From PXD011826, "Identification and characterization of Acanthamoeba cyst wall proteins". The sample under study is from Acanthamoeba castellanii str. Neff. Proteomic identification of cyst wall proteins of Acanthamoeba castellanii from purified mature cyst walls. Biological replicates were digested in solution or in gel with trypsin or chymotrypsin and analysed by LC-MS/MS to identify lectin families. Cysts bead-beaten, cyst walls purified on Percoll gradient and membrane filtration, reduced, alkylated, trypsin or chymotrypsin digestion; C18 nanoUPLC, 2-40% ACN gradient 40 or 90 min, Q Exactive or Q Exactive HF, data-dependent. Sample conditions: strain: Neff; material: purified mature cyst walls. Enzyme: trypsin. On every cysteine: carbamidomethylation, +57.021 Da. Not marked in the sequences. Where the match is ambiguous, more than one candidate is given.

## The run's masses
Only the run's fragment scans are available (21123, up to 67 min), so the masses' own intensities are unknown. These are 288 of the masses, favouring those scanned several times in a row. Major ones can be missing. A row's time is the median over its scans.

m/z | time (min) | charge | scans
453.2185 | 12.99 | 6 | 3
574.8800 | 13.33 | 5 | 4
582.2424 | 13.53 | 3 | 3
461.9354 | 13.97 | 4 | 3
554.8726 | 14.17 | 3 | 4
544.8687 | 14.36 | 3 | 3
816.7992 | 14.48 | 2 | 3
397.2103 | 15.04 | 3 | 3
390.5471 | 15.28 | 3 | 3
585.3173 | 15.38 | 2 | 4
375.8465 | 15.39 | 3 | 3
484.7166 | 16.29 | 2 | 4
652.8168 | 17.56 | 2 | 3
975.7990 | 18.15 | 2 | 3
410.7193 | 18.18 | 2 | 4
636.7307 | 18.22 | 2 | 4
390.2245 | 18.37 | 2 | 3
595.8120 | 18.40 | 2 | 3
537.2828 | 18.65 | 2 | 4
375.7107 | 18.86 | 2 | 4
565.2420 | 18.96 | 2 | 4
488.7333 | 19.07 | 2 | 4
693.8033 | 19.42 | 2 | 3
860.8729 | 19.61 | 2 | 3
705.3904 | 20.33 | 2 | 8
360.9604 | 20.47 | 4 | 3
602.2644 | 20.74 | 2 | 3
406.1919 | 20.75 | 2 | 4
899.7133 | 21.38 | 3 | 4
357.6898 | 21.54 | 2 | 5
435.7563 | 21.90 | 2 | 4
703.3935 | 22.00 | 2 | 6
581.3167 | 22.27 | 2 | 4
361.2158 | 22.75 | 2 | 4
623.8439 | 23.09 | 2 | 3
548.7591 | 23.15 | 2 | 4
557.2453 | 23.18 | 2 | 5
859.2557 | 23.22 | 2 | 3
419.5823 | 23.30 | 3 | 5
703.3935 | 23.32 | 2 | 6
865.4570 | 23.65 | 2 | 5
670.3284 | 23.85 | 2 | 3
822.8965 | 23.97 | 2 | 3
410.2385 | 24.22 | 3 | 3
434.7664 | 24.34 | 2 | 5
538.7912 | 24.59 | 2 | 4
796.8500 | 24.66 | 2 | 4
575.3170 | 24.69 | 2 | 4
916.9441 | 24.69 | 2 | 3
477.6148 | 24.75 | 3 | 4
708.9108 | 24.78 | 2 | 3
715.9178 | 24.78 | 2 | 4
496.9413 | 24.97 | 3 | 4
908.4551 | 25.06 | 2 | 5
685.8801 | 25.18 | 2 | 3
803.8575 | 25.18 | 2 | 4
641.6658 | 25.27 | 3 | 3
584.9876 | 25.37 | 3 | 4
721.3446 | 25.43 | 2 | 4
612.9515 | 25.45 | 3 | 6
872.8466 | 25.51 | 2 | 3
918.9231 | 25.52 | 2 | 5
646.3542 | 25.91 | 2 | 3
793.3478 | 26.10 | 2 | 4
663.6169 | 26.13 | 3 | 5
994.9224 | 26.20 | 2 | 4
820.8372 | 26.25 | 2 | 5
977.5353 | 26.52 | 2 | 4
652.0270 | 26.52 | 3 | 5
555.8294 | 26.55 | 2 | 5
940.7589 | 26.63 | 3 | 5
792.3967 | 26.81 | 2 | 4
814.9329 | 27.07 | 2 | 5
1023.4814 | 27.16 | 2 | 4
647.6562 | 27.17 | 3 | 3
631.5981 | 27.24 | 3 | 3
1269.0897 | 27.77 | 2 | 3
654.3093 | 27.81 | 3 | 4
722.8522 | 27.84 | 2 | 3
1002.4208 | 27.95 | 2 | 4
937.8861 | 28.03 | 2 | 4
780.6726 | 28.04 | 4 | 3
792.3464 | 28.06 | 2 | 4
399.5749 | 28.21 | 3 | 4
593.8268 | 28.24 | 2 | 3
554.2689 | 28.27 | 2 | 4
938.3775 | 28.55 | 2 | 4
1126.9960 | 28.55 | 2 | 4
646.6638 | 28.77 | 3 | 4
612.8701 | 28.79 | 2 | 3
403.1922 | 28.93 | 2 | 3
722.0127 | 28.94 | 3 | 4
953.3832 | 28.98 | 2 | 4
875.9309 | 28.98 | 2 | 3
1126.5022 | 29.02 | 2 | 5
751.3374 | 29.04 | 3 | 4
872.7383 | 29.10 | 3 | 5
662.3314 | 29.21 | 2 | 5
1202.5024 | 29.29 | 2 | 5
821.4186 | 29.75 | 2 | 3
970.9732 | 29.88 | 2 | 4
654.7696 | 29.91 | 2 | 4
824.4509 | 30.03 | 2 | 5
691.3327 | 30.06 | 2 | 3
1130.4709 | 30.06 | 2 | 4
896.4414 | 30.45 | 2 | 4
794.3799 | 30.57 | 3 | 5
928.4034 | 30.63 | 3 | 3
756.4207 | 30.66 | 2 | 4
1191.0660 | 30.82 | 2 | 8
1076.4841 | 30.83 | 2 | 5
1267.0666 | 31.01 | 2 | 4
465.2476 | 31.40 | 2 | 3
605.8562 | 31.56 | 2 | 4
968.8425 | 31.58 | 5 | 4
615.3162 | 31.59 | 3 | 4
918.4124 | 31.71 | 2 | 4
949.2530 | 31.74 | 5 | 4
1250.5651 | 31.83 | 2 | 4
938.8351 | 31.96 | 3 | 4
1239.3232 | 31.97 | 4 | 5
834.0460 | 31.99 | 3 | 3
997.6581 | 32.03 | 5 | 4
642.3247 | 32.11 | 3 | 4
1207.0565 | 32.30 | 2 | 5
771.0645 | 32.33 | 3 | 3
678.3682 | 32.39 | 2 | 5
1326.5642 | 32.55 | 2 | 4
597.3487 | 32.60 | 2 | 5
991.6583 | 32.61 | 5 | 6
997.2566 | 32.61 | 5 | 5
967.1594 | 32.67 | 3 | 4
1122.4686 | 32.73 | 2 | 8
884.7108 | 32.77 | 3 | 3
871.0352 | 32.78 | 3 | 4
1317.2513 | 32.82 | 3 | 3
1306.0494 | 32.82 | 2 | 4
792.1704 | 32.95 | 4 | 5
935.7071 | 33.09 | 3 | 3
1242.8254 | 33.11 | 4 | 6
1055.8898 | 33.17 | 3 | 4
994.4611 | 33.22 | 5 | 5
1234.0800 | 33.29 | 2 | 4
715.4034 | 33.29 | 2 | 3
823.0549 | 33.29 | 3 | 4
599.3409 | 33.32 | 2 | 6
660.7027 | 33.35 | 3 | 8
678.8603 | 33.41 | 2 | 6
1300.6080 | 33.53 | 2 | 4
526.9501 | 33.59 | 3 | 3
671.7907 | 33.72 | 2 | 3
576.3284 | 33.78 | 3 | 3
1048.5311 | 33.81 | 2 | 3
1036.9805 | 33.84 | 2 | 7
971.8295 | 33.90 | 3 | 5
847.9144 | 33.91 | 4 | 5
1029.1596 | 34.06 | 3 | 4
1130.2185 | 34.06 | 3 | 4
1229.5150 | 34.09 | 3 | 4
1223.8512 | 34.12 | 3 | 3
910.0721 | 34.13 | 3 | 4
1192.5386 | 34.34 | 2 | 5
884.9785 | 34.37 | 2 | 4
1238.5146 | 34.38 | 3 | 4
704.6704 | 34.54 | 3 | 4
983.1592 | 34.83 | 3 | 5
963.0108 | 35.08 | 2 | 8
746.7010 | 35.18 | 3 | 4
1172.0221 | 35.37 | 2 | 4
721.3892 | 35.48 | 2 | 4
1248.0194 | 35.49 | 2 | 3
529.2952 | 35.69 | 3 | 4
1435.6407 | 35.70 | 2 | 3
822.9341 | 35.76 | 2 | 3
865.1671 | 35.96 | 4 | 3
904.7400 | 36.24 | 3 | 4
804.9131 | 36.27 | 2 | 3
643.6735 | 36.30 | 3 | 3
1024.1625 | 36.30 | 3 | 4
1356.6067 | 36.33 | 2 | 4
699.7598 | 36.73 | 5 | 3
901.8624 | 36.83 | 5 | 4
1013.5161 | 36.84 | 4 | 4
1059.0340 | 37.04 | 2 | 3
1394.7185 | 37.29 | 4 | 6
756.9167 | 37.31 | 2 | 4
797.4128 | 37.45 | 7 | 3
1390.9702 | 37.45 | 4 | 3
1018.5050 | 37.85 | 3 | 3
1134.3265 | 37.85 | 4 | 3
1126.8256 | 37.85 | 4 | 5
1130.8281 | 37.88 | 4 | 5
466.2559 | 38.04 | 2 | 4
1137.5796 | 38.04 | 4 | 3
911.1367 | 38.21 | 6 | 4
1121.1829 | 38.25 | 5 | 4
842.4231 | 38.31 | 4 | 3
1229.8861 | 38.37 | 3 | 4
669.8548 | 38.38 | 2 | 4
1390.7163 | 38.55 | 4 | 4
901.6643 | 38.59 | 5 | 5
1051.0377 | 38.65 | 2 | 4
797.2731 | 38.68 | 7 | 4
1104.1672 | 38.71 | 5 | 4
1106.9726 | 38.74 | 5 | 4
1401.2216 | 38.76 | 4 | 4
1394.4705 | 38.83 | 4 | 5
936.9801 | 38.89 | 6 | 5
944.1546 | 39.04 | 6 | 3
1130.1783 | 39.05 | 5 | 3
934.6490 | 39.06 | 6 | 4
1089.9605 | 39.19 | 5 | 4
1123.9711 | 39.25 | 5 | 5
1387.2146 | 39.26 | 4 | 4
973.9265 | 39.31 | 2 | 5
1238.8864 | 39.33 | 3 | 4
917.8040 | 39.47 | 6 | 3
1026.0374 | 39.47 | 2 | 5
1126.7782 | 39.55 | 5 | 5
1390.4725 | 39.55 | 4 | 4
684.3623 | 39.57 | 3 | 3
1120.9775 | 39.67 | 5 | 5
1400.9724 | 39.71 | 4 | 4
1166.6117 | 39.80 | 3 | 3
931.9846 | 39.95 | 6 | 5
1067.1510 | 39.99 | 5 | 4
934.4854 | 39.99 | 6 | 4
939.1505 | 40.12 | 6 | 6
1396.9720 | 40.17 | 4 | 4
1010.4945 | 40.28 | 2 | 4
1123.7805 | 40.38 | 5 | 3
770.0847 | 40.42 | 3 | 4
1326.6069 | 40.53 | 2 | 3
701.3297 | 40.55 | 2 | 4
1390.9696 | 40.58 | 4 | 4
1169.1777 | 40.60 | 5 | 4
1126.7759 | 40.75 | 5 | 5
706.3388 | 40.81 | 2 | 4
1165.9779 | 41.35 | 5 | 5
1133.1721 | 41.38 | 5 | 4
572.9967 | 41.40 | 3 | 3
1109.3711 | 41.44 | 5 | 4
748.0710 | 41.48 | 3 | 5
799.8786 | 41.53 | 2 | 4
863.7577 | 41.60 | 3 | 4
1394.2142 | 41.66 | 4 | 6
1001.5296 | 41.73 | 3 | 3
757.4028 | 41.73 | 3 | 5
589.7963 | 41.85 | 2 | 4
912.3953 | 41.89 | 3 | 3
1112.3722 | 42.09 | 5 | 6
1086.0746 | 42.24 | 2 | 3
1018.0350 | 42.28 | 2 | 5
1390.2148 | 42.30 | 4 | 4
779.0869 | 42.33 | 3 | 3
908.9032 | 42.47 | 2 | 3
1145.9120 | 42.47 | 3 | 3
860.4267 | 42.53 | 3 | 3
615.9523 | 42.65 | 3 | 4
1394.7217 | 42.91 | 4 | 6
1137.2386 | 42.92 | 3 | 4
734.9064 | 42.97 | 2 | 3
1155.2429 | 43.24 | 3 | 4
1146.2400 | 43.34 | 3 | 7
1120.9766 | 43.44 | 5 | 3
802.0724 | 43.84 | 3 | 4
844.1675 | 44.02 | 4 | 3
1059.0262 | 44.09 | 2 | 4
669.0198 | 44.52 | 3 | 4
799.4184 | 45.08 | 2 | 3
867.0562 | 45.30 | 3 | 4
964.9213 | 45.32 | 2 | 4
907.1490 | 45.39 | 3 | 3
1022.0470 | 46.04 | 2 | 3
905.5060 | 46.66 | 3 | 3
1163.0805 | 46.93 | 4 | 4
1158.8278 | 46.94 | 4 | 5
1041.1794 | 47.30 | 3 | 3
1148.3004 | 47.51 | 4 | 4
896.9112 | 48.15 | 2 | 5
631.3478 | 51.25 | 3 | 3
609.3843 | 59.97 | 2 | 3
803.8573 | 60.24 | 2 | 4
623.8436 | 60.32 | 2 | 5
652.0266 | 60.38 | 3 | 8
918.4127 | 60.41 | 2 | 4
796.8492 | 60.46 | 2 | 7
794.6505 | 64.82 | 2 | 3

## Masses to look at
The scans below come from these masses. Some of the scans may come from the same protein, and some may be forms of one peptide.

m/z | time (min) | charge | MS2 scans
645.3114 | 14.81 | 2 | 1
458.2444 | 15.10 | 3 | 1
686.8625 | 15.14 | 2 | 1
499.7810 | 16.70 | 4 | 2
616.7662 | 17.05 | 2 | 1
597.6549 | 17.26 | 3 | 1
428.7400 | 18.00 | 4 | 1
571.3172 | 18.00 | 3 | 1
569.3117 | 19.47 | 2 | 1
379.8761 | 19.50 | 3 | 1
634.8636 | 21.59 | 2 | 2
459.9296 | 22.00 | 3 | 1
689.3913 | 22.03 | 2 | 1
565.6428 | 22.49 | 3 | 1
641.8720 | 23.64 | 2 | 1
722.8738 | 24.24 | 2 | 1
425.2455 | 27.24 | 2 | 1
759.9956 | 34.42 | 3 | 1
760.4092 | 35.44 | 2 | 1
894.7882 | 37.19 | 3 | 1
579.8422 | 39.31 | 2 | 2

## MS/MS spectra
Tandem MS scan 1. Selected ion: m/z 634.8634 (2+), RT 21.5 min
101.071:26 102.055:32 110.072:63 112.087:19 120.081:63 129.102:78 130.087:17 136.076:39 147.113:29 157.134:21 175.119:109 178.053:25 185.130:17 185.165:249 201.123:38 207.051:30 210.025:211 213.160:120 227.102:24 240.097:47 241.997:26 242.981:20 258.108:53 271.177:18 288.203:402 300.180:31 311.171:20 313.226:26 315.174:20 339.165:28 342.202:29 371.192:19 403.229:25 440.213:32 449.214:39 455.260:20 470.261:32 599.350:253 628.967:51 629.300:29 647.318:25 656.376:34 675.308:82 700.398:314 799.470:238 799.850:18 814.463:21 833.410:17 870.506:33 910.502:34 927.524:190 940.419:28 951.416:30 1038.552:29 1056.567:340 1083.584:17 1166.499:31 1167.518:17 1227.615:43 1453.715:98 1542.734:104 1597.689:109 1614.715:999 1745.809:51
Peak identities: [(175.119, "y1"), (403.229, "y3"), (599.350, "y5"), (300.180, "y5^2"), (700.398, "y6"), (799.470, "y7"), (927.524, "y8"), (1056.567, "y9"), (213.160, "b2"), (342.202, "b3"), (470.261, "b4"), (910.502, "y8-NH3"), (455.260, "y8-H2O^2"), (1038.552, "y9-H2O"), (185.165, "a2"), (371.192, "internal-IEQ"), (101.071, "imm Q"), (102.055, "imm E"), (112.087, "imm R-NH3")]
Peptide matches:
1. VIEQVTPVVER (confidence 99%)
Source protein: Uncharacterized protein (ACA1_163980, L8GQY1)

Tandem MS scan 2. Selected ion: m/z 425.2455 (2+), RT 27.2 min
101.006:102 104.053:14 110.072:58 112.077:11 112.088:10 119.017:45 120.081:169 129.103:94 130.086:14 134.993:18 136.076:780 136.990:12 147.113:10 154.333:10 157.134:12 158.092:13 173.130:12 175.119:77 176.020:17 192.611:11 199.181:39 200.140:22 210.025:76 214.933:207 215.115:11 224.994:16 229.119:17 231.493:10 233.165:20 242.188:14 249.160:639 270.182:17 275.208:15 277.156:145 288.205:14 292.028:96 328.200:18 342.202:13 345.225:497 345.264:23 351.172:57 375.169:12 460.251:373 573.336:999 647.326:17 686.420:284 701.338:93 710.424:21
Peak identities: [(175.119, "y1"), (345.225, "y3"), (460.251, "y4"), (573.336, "y5"), (686.420, "y6"), (277.156, "b2"), (158.092, "y1-NH3"), (215.115, "y2-NH3"), (328.200, "y3-NH3"), (249.160, "a2"), (229.119, "internal-ID"), (342.202, "internal-LID"), (112.088, "imm R-NH3"), (136.076, "imm Y")]
Peptide matches:
1. YLIDLGR (confidence 98%)
Source protein: Tetratricopeptide repeat domain containing protein (ACA1_094400, L8GIF5)

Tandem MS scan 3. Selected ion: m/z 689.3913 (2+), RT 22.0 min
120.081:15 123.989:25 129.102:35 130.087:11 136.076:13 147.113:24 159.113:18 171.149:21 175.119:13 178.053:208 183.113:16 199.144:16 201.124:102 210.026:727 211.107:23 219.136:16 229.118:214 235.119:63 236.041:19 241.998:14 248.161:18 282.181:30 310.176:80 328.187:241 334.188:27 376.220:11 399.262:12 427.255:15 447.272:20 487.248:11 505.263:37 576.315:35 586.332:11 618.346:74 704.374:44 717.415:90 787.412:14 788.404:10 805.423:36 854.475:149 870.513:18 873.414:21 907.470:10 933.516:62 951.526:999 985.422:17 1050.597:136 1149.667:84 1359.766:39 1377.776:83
Peak identities: [(147.113, "y1"), (248.161, "y2"), (376.220, "y3"), (505.263, "y4"), (618.346, "y5"), (717.415, "y6"), (854.475, "y7"), (951.526, "y8"), (1050.597, "y9"), (1149.667, "y10"), (229.118, "b2"), (328.187, "b3"), (427.255, "b4"), (129.102, "y1-H2O"), (130.087, "y1-NH3"), (487.248, "y4-H2O"), (933.516, "y8-H2O"), (211.107, "b2-H2O"), (310.176, "b3-H2O"), (201.124, "a2"), (399.262, "a4"), (1377.776, "parent"), (171.149, "internal-VV-CO"), (199.144, "internal-VV"), (235.119, "internal-PH"), (334.188, "internal-VPH"), (447.272, "internal-PHVI"), (576.315, "internal-PHVIE"), (704.374, "internal-PHVIEQ")]
Peptide matches:
1. EVVVPHVIEQTK (confidence 99%)
Source protein: Uncharacterized protein (ACA1_163980, L8GQY1)

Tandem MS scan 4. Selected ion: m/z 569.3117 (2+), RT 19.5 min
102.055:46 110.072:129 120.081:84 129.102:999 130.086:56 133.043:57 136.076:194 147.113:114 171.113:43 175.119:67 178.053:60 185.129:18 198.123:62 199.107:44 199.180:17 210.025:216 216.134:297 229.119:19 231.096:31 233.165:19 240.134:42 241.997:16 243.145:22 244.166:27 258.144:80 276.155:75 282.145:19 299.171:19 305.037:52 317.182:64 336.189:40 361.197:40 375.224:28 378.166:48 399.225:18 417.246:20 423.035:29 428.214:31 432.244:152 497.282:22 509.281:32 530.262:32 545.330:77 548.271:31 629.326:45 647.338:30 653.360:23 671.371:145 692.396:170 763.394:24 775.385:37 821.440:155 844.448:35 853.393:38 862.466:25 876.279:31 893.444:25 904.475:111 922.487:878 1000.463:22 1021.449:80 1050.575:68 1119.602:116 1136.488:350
Peak identities: [(147.113, "y1"), (276.155, "y2"), (375.224, "y3"), (432.244, "y4"), (545.330, "y5"), (692.396, "y6"), (821.440, "y7"), (922.487, "y8"), (1050.575, "y9"), (216.134, "b2"), (317.182, "b3"), (763.394, "b7"), (862.466, "b8"), (129.102, "y1-H2O"), (130.086, "y1-NH3"), (258.144, "y2-H2O"), (904.475, "y8-H2O"), (198.123, "b2-H2O"), (199.107, "b2-NH3"), (299.171, "b3-H2O"), (428.214, "b4-H2O"), (844.448, "b8-H2O"), (171.113, "internal-LG"), (229.119, "internal-VE"), (231.096, "internal-TE"), (378.166, "internal-TEF"), (399.225, "internal-LGVE"), (417.246, "internal-FLGV"), (102.055, "imm E"), (120.081, "imm F")]
Peptide matches:
1. SKTEFLGVEK (confidence 99%)
Source protein: Uncharacterized protein (ACA1_163980, L8GQY1)

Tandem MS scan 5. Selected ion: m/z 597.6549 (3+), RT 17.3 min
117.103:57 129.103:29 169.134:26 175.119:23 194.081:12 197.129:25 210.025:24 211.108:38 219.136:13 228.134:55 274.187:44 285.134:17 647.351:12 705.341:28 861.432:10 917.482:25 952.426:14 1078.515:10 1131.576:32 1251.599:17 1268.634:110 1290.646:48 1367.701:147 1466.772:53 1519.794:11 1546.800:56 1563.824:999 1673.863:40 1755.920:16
Peak identities: [(175.119, "y1"), (274.187, "y2"), (917.482, "y7"), (1131.576, "y9"), (1268.634, "y10"), (1367.701, "y11"), (1466.772, "y12"), (1563.824, "y13"), (228.134, "b2"), (1251.599, "y10-NH3"), (1546.800, "y13-NH3"), (1673.863, "y14-H2O"), (211.108, "b2-NH3"), (169.134, "internal-PV-CO"), (197.129, "internal-PV"), (647.351, "internal-PVVHVD")]
Peptide matches:
1. VQPVVHVDREQTEVR (confidence 99%)
Source protein: Uncharacterized protein (ACA1_163980, L8GQY1)

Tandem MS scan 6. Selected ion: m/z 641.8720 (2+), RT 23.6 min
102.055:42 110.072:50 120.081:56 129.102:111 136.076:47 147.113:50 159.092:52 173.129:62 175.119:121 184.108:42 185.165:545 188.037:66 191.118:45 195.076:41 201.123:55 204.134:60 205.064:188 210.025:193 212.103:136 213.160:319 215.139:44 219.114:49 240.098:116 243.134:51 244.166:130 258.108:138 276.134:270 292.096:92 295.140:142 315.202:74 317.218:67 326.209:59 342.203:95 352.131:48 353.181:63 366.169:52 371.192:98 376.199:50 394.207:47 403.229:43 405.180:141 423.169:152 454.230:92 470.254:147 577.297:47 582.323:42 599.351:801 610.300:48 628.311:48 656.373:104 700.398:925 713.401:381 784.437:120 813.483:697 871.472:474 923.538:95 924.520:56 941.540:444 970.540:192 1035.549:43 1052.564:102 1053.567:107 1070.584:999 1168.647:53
Peak identities: none
Peptide matches: unknown

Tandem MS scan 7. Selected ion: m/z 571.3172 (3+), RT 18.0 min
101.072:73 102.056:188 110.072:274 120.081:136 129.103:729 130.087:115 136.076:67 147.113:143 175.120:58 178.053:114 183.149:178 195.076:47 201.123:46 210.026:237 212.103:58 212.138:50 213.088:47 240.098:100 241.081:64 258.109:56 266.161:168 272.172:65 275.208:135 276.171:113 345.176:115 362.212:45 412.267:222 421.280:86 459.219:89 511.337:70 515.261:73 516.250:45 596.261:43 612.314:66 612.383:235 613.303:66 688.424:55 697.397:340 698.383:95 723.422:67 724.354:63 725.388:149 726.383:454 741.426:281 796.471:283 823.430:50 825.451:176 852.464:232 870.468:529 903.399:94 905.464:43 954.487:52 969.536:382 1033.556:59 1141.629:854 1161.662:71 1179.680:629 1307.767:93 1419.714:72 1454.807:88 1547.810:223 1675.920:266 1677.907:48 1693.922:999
Peak identities: [(147.113, "y1"), (275.208, "y2"), (412.267, "y3"), (511.337, "y4"), (612.383, "y5"), (741.426, "y6"), (870.468, "y7"), (969.536, "y8"), (1179.680, "y10"), (1307.767, "y11"), (258.109, "b2"), (129.103, "y1-H2O"), (130.087, "y1-NH3"), (723.422, "y6-H2O"), (362.212, "y6-H2O^2"), (852.464, "y7-H2O"), (1161.662, "y10-H2O"), (240.098, "b2-H2O"), (241.081, "b2-NH3"), (515.261, "b4-H2O"), (516.250, "b4-NH3"), (612.314, "b5-H2O"), (613.303, "b5-NH3"), (726.383, "b6-NH3"), (825.451, "b7-NH3"), (954.487, "b8-NH3"), (1547.810, "b13-H2O"), (101.072, "a1"), (201.123, "internal-TV"), (266.161, "internal-HK"), (276.171, "internal-FK"), (102.056, "imm E"), (110.072, "imm H"), (120.081, "imm F")]
Peptide matches:
1. QEFKPIVEETVHKK (confidence 99%)
Source protein: Uncharacterized protein (ACA1_163980, L8GQY1)

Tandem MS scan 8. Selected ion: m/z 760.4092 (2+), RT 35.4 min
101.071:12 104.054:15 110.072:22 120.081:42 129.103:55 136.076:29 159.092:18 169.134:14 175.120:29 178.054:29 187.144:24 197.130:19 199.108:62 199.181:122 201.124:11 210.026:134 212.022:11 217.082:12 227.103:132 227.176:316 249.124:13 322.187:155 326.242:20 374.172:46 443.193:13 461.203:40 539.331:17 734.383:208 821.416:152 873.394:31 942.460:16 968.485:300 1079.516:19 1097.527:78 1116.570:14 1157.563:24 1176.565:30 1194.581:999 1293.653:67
Peak identities: [(175.120, "y1"), (322.187, "y2"), (734.383, "y6"), (821.416, "y7"), (968.485, "y8"), (1097.527, "y9"), (1194.581, "y10"), (1293.653, "y11"), (227.176, "b2"), (326.242, "b3"), (1079.516, "y9-H2O"), (1176.565, "y10-H2O"), (199.181, "a2"), (169.134, "internal-VP-CO"), (197.130, "internal-VP"), (199.108, "internal-PE-CO"), (201.124, "internal-VT"), (217.082, "internal-TD"), (227.103, "internal-PE"), (374.172, "internal-PEF"), (461.203, "internal-PEFS"), (120.081, "imm F")]
Peptide matches:
1. LLVPEFSPVTDFR (confidence 99%)
Source protein: Zinc finger domain containing protein (ACA1_360050, L8HCR8)

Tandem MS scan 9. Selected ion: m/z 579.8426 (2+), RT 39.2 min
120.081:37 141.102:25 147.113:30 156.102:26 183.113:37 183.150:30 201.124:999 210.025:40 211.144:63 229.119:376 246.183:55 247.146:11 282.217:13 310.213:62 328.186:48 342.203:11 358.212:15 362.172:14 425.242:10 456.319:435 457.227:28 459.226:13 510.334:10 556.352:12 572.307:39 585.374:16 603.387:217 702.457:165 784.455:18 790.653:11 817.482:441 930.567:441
Peak identities: [(147.113, "y1"), (246.183, "y2"), (456.319, "y4"), (603.387, "y5"), (702.457, "y6"), (817.482, "y7"), (930.567, "y8"), (229.119, "b2"), (342.203, "b3"), (457.227, "b4"), (201.124, "a2"), (183.150, "internal-PL-CO"), (211.144, "internal-PL"), (247.146, "internal-VF"), (310.213, "internal-PLV"), (328.186, "internal-LDV"), (358.212, "internal-FPL"), (362.172, "internal-DVF"), (459.226, "internal-DVFP"), (120.081, "imm F")]
Peptide matches:
1. DILDVFPLVK (confidence 99%)
Source protein: Tetratricopeptide repeat domain containing protein (ACA1_094400, L8GIF5)

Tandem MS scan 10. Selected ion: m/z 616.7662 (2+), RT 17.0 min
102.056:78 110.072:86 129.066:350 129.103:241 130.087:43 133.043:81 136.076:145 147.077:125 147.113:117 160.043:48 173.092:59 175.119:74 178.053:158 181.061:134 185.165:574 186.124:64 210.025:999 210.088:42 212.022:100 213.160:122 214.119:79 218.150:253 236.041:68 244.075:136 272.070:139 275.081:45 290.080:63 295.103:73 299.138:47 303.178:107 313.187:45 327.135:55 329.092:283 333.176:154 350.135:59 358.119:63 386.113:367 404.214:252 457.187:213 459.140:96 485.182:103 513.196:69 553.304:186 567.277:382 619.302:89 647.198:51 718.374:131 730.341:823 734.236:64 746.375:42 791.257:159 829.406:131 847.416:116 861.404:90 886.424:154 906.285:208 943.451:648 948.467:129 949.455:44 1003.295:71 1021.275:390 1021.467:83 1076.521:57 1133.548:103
Peak identities: [(147.113, "y1"), (218.150, "y2"), (333.176, "y3"), (404.214, "y4"), (567.277, "y5"), (730.341, "y6"), (829.406, "y7"), (886.424, "y8"), (943.451, "y9"), (290.080, "b2"), (129.103, "y1-H2O"), (130.087, "y1-NH3"), (272.070, "b2-H2O"), (329.092, "b3-H2O"), (386.113, "b4-H2O"), (485.182, "b5-H2O"), (102.056, "a1"), (214.119, "internal-GGV"), (275.081, "internal-CGG"), (350.135, "internal-YAD"), (513.196, "internal-YYAD"), (133.043, "imm C(cam)"), (136.076, "imm Y")]
Peptide matches:
1. ECGGVYYADAK (confidence 99%)
Source protein: Uncharacterized protein (ACA1_096640, L8GJ06)

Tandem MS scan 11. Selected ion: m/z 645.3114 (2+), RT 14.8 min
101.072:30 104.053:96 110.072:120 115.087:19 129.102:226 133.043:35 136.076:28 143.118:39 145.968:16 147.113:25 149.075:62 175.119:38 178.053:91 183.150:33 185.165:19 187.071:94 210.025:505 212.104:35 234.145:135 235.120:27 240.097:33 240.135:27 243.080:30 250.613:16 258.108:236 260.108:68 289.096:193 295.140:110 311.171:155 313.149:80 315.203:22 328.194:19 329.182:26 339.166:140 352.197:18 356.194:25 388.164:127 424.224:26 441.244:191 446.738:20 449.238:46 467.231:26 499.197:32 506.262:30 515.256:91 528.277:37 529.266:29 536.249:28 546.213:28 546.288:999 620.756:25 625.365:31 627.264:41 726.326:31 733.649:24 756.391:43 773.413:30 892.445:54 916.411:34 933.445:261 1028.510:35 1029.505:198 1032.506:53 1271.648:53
Peak identities: [(234.145, "y2"), (449.238, "y4"), (546.288, "y5"), (773.413, "y7"), (933.445, "y8"), (467.231, "y8^2"), (1032.506, "y9"), (187.071, "b2"), (258.108, "b3"), (528.277, "y5-H2O"), (529.266, "y5-NH3"), (756.391, "y7-NH3"), (916.411, "y8-NH3"), (240.097, "b3-H2O"), (339.166, "b4-H2O"), (499.197, "b5-H2O"), (726.326, "b7-H2O"), (260.108, "internal-VC"), (289.096, "internal-CQ"), (295.140, "internal-PSQ-H2O"), (313.149, "internal-PSQ"), (388.164, "internal-VCQ"), (441.244, "internal-PSQK"), (101.072, "imm Q"), (133.043, "imm C(cam)")]
Peptide matches:
1. EGAVCQVPSQKS (confidence 99%)
Source protein: Uncharacterized protein (ACA1_163980, L8GQY1)

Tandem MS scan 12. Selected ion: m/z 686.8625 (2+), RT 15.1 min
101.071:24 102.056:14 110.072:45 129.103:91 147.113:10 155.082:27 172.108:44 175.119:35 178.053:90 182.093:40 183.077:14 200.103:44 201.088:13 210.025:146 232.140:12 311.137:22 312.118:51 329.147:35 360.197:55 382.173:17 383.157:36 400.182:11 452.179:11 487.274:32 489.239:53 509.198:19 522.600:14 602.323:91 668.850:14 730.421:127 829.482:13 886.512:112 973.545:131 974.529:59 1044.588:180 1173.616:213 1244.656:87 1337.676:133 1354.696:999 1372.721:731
Peak identities: [(175.119, "y1"), (232.140, "y2"), (360.197, "y3"), (489.239, "y4"), (602.323, "y5"), (730.421, "y6"), (829.482, "y7"), (886.512, "y8"), (973.545, "y9"), (487.274, "y9^2"), (1044.588, "y10"), (1173.616, "y11"), (1244.656, "y12"), (200.103, "b2"), (329.147, "b3"), (400.182, "b4"), (182.093, "b2-H2O"), (183.077, "b2-NH3"), (311.137, "b3-H2O"), (312.118, "b3-NH3"), (382.173, "b4-H2O"), (383.157, "b4-NH3"), (101.071, "a1"), (172.108, "a2"), (1372.721, "parent"), (102.056, "imm E")]
Peptide matches:
1. QAEASGVKLEQGR (confidence 99%)
Source protein: Uncharacterized protein (ACA1_163980, L8GQY1)

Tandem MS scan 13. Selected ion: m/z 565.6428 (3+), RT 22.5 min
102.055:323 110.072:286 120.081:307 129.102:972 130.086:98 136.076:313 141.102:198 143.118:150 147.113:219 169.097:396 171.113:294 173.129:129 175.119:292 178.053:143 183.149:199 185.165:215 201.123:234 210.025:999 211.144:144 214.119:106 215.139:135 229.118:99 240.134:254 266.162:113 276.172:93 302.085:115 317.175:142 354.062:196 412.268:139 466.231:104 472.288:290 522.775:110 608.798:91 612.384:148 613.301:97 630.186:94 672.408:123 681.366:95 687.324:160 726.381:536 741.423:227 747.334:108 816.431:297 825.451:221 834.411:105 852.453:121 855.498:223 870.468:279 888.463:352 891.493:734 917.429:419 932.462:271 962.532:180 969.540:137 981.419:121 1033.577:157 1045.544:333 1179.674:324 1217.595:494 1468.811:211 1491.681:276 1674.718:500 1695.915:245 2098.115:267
Relative to scan 7, this peptide measures about 17.02 Da lighter. The peaks in common include that scan's y1, y3, y5, y6, y7, y8 and y10.
Peak identities: [(147.113, "y1"), (412.268, "y3"), (612.384, "y5"), (741.423, "y6"), (870.468, "y7"), (969.540, "y8"), (1179.674, "y10"), (613.301, "b5"), (726.381, "b6"), (825.451, "b7"), (129.102, "y1-H2O"), (130.086, "y1-NH3"), (852.453, "y7-H2O"), (102.055, "imm E"), (110.072, "imm H"), (120.081, "imm F")]
Peptide matches:
1. (-17.03)-QEFKPIVEETVHKK (confidence 99%)
Source protein: Uncharacterized protein (ACA1_163980, L8GQY1)

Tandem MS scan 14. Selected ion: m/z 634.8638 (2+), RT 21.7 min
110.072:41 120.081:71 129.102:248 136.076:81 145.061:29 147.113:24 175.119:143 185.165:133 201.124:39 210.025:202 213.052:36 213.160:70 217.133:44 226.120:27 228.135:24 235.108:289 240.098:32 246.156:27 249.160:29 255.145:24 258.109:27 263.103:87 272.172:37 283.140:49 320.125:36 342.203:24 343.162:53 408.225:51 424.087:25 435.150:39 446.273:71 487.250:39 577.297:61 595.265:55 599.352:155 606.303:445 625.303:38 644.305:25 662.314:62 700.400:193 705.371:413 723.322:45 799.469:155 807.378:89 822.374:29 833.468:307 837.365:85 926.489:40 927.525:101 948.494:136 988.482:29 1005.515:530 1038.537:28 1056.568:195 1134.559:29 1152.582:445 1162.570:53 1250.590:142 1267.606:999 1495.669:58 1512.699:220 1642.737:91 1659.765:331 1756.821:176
The same precursor as scan 1 and at about the same time. The peaks in common include scan 1's b2, b3, y1, y5, y6, y7, y8 and y9.
Peak identities: [(175.119, "y1"), (599.352, "y5"), (700.400, "y6"), (799.469, "y7"), (927.525, "y8"), (1056.568, "y9"), (213.160, "b2"), (342.203, "b3"), (185.165, "a2")]
Peptide matches:
1. VIEQVTPVVER (confidence 99%)
Source protein: Uncharacterized protein (ACA1_163980, L8GQY1)

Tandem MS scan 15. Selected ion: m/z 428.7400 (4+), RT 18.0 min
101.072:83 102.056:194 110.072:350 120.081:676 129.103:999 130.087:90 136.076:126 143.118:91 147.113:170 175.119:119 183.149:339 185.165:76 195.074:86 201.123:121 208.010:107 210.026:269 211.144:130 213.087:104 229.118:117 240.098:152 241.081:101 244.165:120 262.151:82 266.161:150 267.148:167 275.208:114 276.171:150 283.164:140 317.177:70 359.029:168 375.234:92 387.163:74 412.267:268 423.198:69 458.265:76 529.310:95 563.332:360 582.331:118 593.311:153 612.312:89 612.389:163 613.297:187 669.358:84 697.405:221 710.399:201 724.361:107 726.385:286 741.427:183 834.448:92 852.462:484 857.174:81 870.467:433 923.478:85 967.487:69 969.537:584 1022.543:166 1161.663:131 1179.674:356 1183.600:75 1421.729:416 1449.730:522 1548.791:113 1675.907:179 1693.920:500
Same neutral mass as scan 7, in a different charge state and at about the same time. Shared peaks include scan 7's y1, y2, y3, y5, y6, y7, y8 and y10.
Peak identities: [(147.113, "y1"), (275.208, "y2"), (412.267, "y3"), (612.389, "y5"), (741.427, "y6"), (870.467, "y7"), (969.537, "y8"), (1179.674, "y10"), (129.103, "y1-H2O"), (130.087, "y1-NH3"), (852.462, "y7-H2O"), (1161.663, "y10-H2O"), (240.098, "b2-H2O"), (241.081, "b2-NH3"), (387.163, "b3-H2O"), (612.312, "b5-H2O"), (613.297, "b5-NH3"), (726.385, "b6-NH3"), (1183.600, "b10-H2O"), (101.072, "a1"), (183.149, "internal-PI-CO"), (201.123, "internal-TV"), (211.144, "internal-PI"), (229.118, "internal-VE"), (266.161, "internal-HK"), (276.171, "internal-FK"), (102.056, "imm E"), (110.072, "imm H"), (120.081, "imm F")]
Peptide matches:
1. QEFKPIVEETVHKK (confidence 99%)
Source protein: Uncharacterized protein (ACA1_163980, L8GQY1)

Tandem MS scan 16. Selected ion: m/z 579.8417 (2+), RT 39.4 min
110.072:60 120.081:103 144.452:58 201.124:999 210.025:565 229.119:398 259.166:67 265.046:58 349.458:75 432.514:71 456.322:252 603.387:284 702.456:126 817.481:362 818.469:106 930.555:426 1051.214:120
The same precursor as scan 9 and at about the same time. Recurring here: that scan's b2, y4, y5, y6, y7 and y8.
Peak identities: [(456.322, "y4"), (603.387, "y5"), (702.456, "y6"), (817.481, "y7"), (930.555, "y8"), (229.119, "b2"), (201.124, "a2"), (120.081, "imm F")]
Peptide matches:
1. DILDVFPLVK (confidence 99%)
Source protein: Tetratricopeptide repeat domain containing protein (ACA1_094400, L8GIF5)

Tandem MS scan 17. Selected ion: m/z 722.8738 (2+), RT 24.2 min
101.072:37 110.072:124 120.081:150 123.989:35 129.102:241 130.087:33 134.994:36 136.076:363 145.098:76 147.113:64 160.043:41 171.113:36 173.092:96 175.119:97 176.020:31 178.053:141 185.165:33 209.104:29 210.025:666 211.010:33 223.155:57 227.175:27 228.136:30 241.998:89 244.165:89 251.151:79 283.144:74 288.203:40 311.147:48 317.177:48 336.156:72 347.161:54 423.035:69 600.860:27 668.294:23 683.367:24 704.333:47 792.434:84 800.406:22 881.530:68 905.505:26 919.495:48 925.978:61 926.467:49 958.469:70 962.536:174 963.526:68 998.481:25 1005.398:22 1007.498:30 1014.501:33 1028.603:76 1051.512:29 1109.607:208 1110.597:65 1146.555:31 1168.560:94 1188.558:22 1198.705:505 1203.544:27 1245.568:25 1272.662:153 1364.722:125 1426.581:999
Peak identities: [(147.113, "y1"), (244.165, "y2"), (792.434, "y7"), (905.505, "y8"), (962.536, "y9"), (1109.607, "y10"), (1272.662, "y11"), (173.092, "b2"), (336.156, "b3"), (129.102, "y1-H2O"), (130.087, "y1-NH3"), (998.481, "b9-H2O"), (145.098, "a2"), (120.081, "imm F"), (136.076, "imm Y")]
Peptide matches:
1. TAYFGLYEAGKPK (confidence 90%)
Source protein: Ltb4dh protein (ACA1_387070, L8GEJ6)

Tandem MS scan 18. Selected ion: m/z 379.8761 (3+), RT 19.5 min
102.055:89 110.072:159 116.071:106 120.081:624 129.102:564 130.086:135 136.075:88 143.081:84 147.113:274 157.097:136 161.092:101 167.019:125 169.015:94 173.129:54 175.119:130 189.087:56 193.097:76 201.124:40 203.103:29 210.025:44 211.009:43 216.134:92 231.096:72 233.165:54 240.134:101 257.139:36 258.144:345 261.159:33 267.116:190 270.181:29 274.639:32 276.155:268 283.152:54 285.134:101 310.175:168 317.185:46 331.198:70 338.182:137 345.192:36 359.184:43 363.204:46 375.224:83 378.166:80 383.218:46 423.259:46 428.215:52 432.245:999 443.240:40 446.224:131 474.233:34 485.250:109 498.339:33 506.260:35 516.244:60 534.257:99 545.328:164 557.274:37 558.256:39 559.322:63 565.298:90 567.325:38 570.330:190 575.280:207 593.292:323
Same neutral mass as scan 4, in a different charge state and at about the same time. Recurring here: that scan's b2, b3, y1, y2, y3, y4 and y5.
Peak identities: [(147.113, "y1"), (276.155, "y2"), (375.224, "y3"), (432.245, "y4"), (545.328, "y5"), (216.134, "b2"), (317.185, "b3"), (446.224, "b4"), (593.292, "b5"), (129.102, "y1-H2O"), (130.086, "y1-NH3"), (258.144, "y2-H2O"), (428.215, "b4-H2O"), (575.280, "b5-H2O"), (565.298, "a5"), (157.097, "internal-GV"), (203.103, "internal-TE-CO"), (231.096, "internal-TE"), (233.165, "internal-FL-CO"), (261.159, "internal-FL"), (270.181, "internal-LGV"), (378.166, "internal-TEF"), (506.260, "internal-KTEF"), (102.055, "imm E"), (120.081, "imm F")]
Peptide matches:
1. SKTEFLGVEK (confidence 99%)
Source protein: Uncharacterized protein (ACA1_163980, L8GQY1)

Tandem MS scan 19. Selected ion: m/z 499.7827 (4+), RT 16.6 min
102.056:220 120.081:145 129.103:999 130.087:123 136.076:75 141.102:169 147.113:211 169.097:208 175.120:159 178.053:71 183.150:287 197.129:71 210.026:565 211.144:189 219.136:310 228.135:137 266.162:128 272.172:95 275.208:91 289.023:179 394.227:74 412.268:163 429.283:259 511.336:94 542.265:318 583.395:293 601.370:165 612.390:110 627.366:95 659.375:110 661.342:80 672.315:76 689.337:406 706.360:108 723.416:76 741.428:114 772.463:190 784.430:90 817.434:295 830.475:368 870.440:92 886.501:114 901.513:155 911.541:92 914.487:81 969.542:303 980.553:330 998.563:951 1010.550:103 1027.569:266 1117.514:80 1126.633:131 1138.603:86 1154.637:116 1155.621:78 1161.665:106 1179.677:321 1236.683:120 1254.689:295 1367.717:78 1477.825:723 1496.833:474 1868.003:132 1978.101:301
Compared with scan 15, this peptide measures about 284.17 Da heavier. The peaks in common include scan 15's y1, y2, y3, y5, y6, y8 and y10.
Peak identities: [(147.113, "y1"), (275.208, "y2"), (412.268, "y3"), (511.336, "y4"), (612.390, "y5"), (741.428, "y6"), (969.542, "y8"), (1179.677, "y10"), (542.265, "b4"), (689.337, "b5"), (817.434, "b6"), (914.487, "b7"), (1027.569, "b8"), (1126.633, "b9"), (129.103, "y1-H2O"), (130.087, "y1-NH3"), (723.416, "y6-H2O"), (1161.665, "y10-H2O"), (672.315, "b5-NH3"), (1010.550, "b8-NH3"), (661.342, "a5"), (102.056, "imm E"), (120.081, "imm F")]
Peptide matches:
1. QRQEFKPIVEETVHKK (confidence 90%)
Source protein: Uncharacterized protein (ACA1_163980, L8GQY1)

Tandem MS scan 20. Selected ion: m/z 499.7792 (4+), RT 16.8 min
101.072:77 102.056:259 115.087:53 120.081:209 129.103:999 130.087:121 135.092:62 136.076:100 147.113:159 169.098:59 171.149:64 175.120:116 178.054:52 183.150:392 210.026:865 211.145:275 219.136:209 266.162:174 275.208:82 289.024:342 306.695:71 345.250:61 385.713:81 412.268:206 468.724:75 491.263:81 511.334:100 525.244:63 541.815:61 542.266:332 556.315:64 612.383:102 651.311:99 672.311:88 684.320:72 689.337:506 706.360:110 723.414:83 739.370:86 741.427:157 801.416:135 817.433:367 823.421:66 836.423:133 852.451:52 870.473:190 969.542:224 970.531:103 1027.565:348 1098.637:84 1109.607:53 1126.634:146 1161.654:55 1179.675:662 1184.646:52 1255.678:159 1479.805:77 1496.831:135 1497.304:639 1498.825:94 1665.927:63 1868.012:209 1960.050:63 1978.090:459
The same precursor as scan 19 and at about the same time. The peaks in common include scan 19's y1, y2, y3, y4, y5, y6, y8 and y10.
Peak identities: [(147.113, "y1"), (275.208, "y2"), (412.268, "y3"), (511.334, "y4"), (612.383, "y5"), (306.695, "y5^2"), (741.427, "y6"), (870.473, "y7"), (969.542, "y8"), (541.815, "y9^2"), (1179.675, "y10"), (542.266, "b4"), (689.337, "b5"), (817.433, "b6"), (1027.565, "b8"), (1126.634, "b9"), (1255.678, "b10"), (129.103, "y1-H2O"), (130.087, "y1-NH3"), (723.414, "y6-H2O"), (852.451, "y7-H2O"), (1161.654, "y10-H2O"), (525.244, "b4-NH3"), (672.311, "b5-NH3"), (1109.607, "b9-NH3"), (101.072, "a1"), (1098.637, "a9"), (183.150, "internal-PI-CO"), (211.145, "internal-PI"), (266.162, "internal-HK"), (102.056, "imm E"), (120.081, "imm F")]
Peptide matches:
1. QRQEFKPIVEETVHKK (confidence 99%)
Source protein: Uncharacterized protein (ACA1_163980, L8GQY1)

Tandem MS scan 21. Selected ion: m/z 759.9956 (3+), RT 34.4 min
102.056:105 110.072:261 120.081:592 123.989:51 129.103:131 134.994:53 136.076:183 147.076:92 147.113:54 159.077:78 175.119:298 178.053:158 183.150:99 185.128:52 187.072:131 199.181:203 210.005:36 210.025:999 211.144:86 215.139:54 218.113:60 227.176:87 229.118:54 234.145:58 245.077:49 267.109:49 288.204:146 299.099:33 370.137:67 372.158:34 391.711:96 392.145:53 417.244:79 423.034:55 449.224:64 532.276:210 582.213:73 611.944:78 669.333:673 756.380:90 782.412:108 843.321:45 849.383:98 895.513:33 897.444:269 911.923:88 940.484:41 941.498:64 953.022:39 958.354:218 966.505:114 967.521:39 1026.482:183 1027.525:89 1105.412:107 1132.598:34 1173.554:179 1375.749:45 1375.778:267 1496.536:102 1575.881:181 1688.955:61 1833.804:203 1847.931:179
Peak identities: [(175.119, "y1"), (288.204, "y2"), (417.244, "y3"), (532.276, "y4"), (669.333, "y5"), (782.412, "y6"), (391.711, "y6^2"), (897.444, "y7"), (449.224, "y7^2"), (1026.482, "y8"), (1173.554, "y9"), (1833.804, "y14"), (187.072, "b2"), (582.213, "b5"), (843.321, "b7"), (958.354, "b8"), (1105.412, "b9"), (1496.536, "b12"), (159.077, "a2"), (229.118, "internal-DI"), (245.077, "internal-ED"), (267.109, "internal-EH"), (392.145, "internal-FED"), (102.056, "imm E"), (110.072, "imm H"), (120.081, "imm F")]
Peptide matches:
1. DAEEHFNDFFEDIHDELR (confidence 99%)
Source protein: Zinc finger domain containing protein (ACA1_360050, L8HCR8)

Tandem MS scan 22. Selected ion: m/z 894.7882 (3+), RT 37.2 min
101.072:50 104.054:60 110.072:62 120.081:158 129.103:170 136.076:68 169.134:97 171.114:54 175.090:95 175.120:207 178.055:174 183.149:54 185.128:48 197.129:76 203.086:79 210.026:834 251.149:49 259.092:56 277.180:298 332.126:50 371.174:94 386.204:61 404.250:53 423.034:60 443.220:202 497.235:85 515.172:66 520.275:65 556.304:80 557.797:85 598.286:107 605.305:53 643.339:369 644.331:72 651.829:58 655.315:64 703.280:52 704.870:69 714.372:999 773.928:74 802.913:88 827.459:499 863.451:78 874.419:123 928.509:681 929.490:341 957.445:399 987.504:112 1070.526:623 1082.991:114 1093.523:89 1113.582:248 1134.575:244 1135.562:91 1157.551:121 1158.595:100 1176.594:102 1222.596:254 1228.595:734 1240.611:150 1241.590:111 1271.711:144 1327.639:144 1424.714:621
Peak identities: [(175.120, "y1"), (443.220, "y3"), (556.304, "y4"), (643.339, "y5"), (714.372, "y6"), (827.459, "y7"), (928.509, "y8"), (1113.582, "y10"), (1228.595, "y11"), (1424.714, "y13"), (863.451, "y16^2"), (1240.611, "y22^2"), (203.086, "b2"), (332.126, "b3"), (957.445, "b8"), (1070.526, "b9"), (1157.551, "b10"), (520.275, "y9-NH3^2"), (175.090, "a2"), (169.134, "internal-PV-CO"), (185.128, "internal-LA"), (197.129, "internal-PV"), (251.149, "internal-HL"), (259.092, "internal-EE"), (497.235, "internal-PVDGQ"), (598.286, "internal-PVDGQT"), (101.072, "imm Q"), (104.054, "imm M"), (110.072, "imm H"), (120.081, "imm F")]
Peptide matches:
1. MAEEFVHLLSTPVDGQTLASIMHR (confidence 99%)
Source protein: Tetratricopeptide repeat domain containing protein (ACA1_094400, L8GIF5)

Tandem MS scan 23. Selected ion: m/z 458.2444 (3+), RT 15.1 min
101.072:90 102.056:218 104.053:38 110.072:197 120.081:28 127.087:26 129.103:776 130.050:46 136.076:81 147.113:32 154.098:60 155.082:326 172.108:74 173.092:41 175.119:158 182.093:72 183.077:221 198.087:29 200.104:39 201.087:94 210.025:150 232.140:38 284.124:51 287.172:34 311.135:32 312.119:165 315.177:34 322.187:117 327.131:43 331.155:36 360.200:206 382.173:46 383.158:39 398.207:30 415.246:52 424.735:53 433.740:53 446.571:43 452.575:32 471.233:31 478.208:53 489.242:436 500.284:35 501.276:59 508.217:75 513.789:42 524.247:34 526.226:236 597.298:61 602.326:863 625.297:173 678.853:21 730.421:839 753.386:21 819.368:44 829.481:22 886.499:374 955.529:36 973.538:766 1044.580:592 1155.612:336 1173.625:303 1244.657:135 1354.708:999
The same neutral mass as scan 12, in a different charge state and at about the same time. The peaks in common include scan 12's y4, y5, y6, y7, y9, y10, y11 and y12.
Peak identities: [(175.119, "y1"), (232.140, "y2"), (360.200, "y3"), (489.242, "y4"), (602.326, "y5"), (730.421, "y6"), (829.481, "y7"), (415.246, "y7^2"), (973.538, "y9"), (1044.580, "y10"), (1173.625, "y11"), (1244.657, "y12"), (200.104, "b2"), (471.233, "y4-H2O"), (955.529, "y9-H2O"), (513.789, "y10-H2O^2"), (1155.612, "y11-H2O"), (182.093, "b2-H2O"), (183.077, "b2-NH3"), (311.135, "b3-H2O"), (312.119, "b3-NH3"), (382.173, "b4-H2O"), (383.158, "b4-NH3"), (526.226, "b6-H2O"), (625.297, "b7-H2O"), (753.386, "b8-H2O"), (433.740, "b9-H2O^2"), (101.072, "a1"), (172.108, "a2"), (173.092, "internal-AE-CO"), (201.087, "internal-AE"), (102.056, "imm E")]
Peptide matches:
1. QAEASGVKLEQGR (confidence 99%)
Source protein: Uncharacterized protein (ACA1_163980, L8GQY1)

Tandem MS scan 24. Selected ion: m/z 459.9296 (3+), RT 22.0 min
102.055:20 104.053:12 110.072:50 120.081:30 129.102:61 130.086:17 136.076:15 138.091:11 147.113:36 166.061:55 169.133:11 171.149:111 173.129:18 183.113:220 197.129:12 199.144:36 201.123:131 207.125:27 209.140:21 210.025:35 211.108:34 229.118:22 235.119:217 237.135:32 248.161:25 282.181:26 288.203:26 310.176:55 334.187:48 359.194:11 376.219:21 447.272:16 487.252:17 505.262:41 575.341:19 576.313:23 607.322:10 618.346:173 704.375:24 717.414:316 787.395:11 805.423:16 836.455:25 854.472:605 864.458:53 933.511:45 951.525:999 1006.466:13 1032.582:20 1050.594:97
Same neutral mass as scan 3, at another charge and at about the same time. Recurring here: scan 3's y2, y3, y4, y5, y6, y7, y8 and y9.
Peak identities: [(147.113, "y1"), (248.161, "y2"), (376.219, "y3"), (505.262, "y4"), (618.346, "y5"), (717.414, "y6"), (854.472, "y7"), (951.525, "y8"), (1050.594, "y9"), (229.118, "b2"), (129.102, "y1-H2O"), (130.086, "y1-NH3"), (359.194, "y3-NH3"), (487.252, "y4-H2O"), (836.455, "y7-H2O"), (933.511, "y8-H2O"), (1032.582, "y9-H2O"), (211.108, "b2-H2O"), (310.176, "b3-H2O"), (102.055, "a1"), (201.123, "a2"), (169.133, "internal-VP-CO"), (171.149, "internal-VV-CO"), (197.129, "internal-VP"), (199.144, "internal-VV"), (207.125, "internal-PH-CO"), (209.140, "internal-HV-CO"), (235.119, "internal-PH"), (237.135, "internal-HV"), (334.187, "internal-VPH"), (447.272, "internal-PHVI"), (576.313, "internal-PHVIE"), (704.375, "internal-PHVIEQ"), (110.072, "imm H")]
Peptide matches:
1. EVVVPHVIEQTK (confidence 99%)
Source protein: Uncharacterized protein (ACA1_163980, L8GQY1)

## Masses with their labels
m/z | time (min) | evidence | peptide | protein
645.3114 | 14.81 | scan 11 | EGAVCQVPSQKS | Uncharacterized protein (L8GQY1)
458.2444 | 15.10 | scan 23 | QAEASGVKLEQGR | Uncharacterized protein (L8GQY1)
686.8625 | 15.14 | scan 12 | QAEASGVKLEQGR | Uncharacterized protein (L8GQY1)
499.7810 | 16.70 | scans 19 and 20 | QRQEFKPIVEETVHKK | Uncharacterized protein (L8GQY1)
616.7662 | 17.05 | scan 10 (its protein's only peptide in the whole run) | ECGGVYYADAK | Uncharacterized protein (L8GJ06) (rests on one peptide)
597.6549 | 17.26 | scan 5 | VQPVVHVDREQTEVR | Uncharacterized protein (L8GQY1)
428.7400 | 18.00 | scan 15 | QEFKPIVEETVHKK | Uncharacterized protein (L8GQY1)
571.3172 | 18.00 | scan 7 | QEFKPIVEETVHKK | Uncharacterized protein (L8GQY1)
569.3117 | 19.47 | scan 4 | SKTEFLGVEK | Uncharacterized protein (L8GQY1)
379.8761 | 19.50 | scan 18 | SKTEFLGVEK | Uncharacterized protein (L8GQY1)
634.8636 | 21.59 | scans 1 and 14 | VIEQVTPVVER | Uncharacterized protein (L8GQY1)
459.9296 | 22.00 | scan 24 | EVVVPHVIEQTK | Uncharacterized protein (L8GQY1)
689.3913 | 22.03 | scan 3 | EVVVPHVIEQTK | Uncharacterized protein (L8GQY1)
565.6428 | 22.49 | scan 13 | (-17.03)-QEFKPIVEETVHKK | Uncharacterized protein (L8GQY1)
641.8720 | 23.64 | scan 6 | unlabelled | -
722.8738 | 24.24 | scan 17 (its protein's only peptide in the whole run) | TAYFGLYEAGKPK | Ltb4dh protein (L8GEJ6) (rests on one peptide)
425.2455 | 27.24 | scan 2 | YLIDLGR | Tetratricopeptide repeat domain containing protein (L8GIF5)
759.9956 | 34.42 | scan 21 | DAEEHFNDFFEDIHDELR | Zinc finger domain containing protein (L8HCR8)
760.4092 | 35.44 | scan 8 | LLVPEFSPVTDFR | Zinc finger domain containing protein (L8HCR8)
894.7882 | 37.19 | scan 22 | MAEEFVHLLSTPVDGQTLASIMHR | Tetratricopeptide repeat domain containing protein (L8GIF5)
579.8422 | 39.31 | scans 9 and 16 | DILDVFPLVK | Tetratricopeptide repeat domain containing protein (L8GIF5)

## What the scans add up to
- Scans 1, 3, 4, 5, 7, 11, 12, 13, 14, 15, 18, 19, 20, 23 and 24: 8 peptides of Uncharacterized protein (ACA1_163980, L8GQY1). These scans cover residues 73-87, 116-128, 138-186 and 215-226 of its 226 residues.
- Scans 2, 9, 16 and 22: 3 peptides of Tetratricopeptide repeat domain containing protein (ACA1_094400, L8GIF5). These scans cover residues 552-558, 752-775 and 990-999 of its 1280 residues.
- Scans 8 and 21: 2 peptides of Zinc finger domain containing protein (ACA1_360050, L8HCR8). These scans cover residues 48-65 and 96-108 of its 294 residues.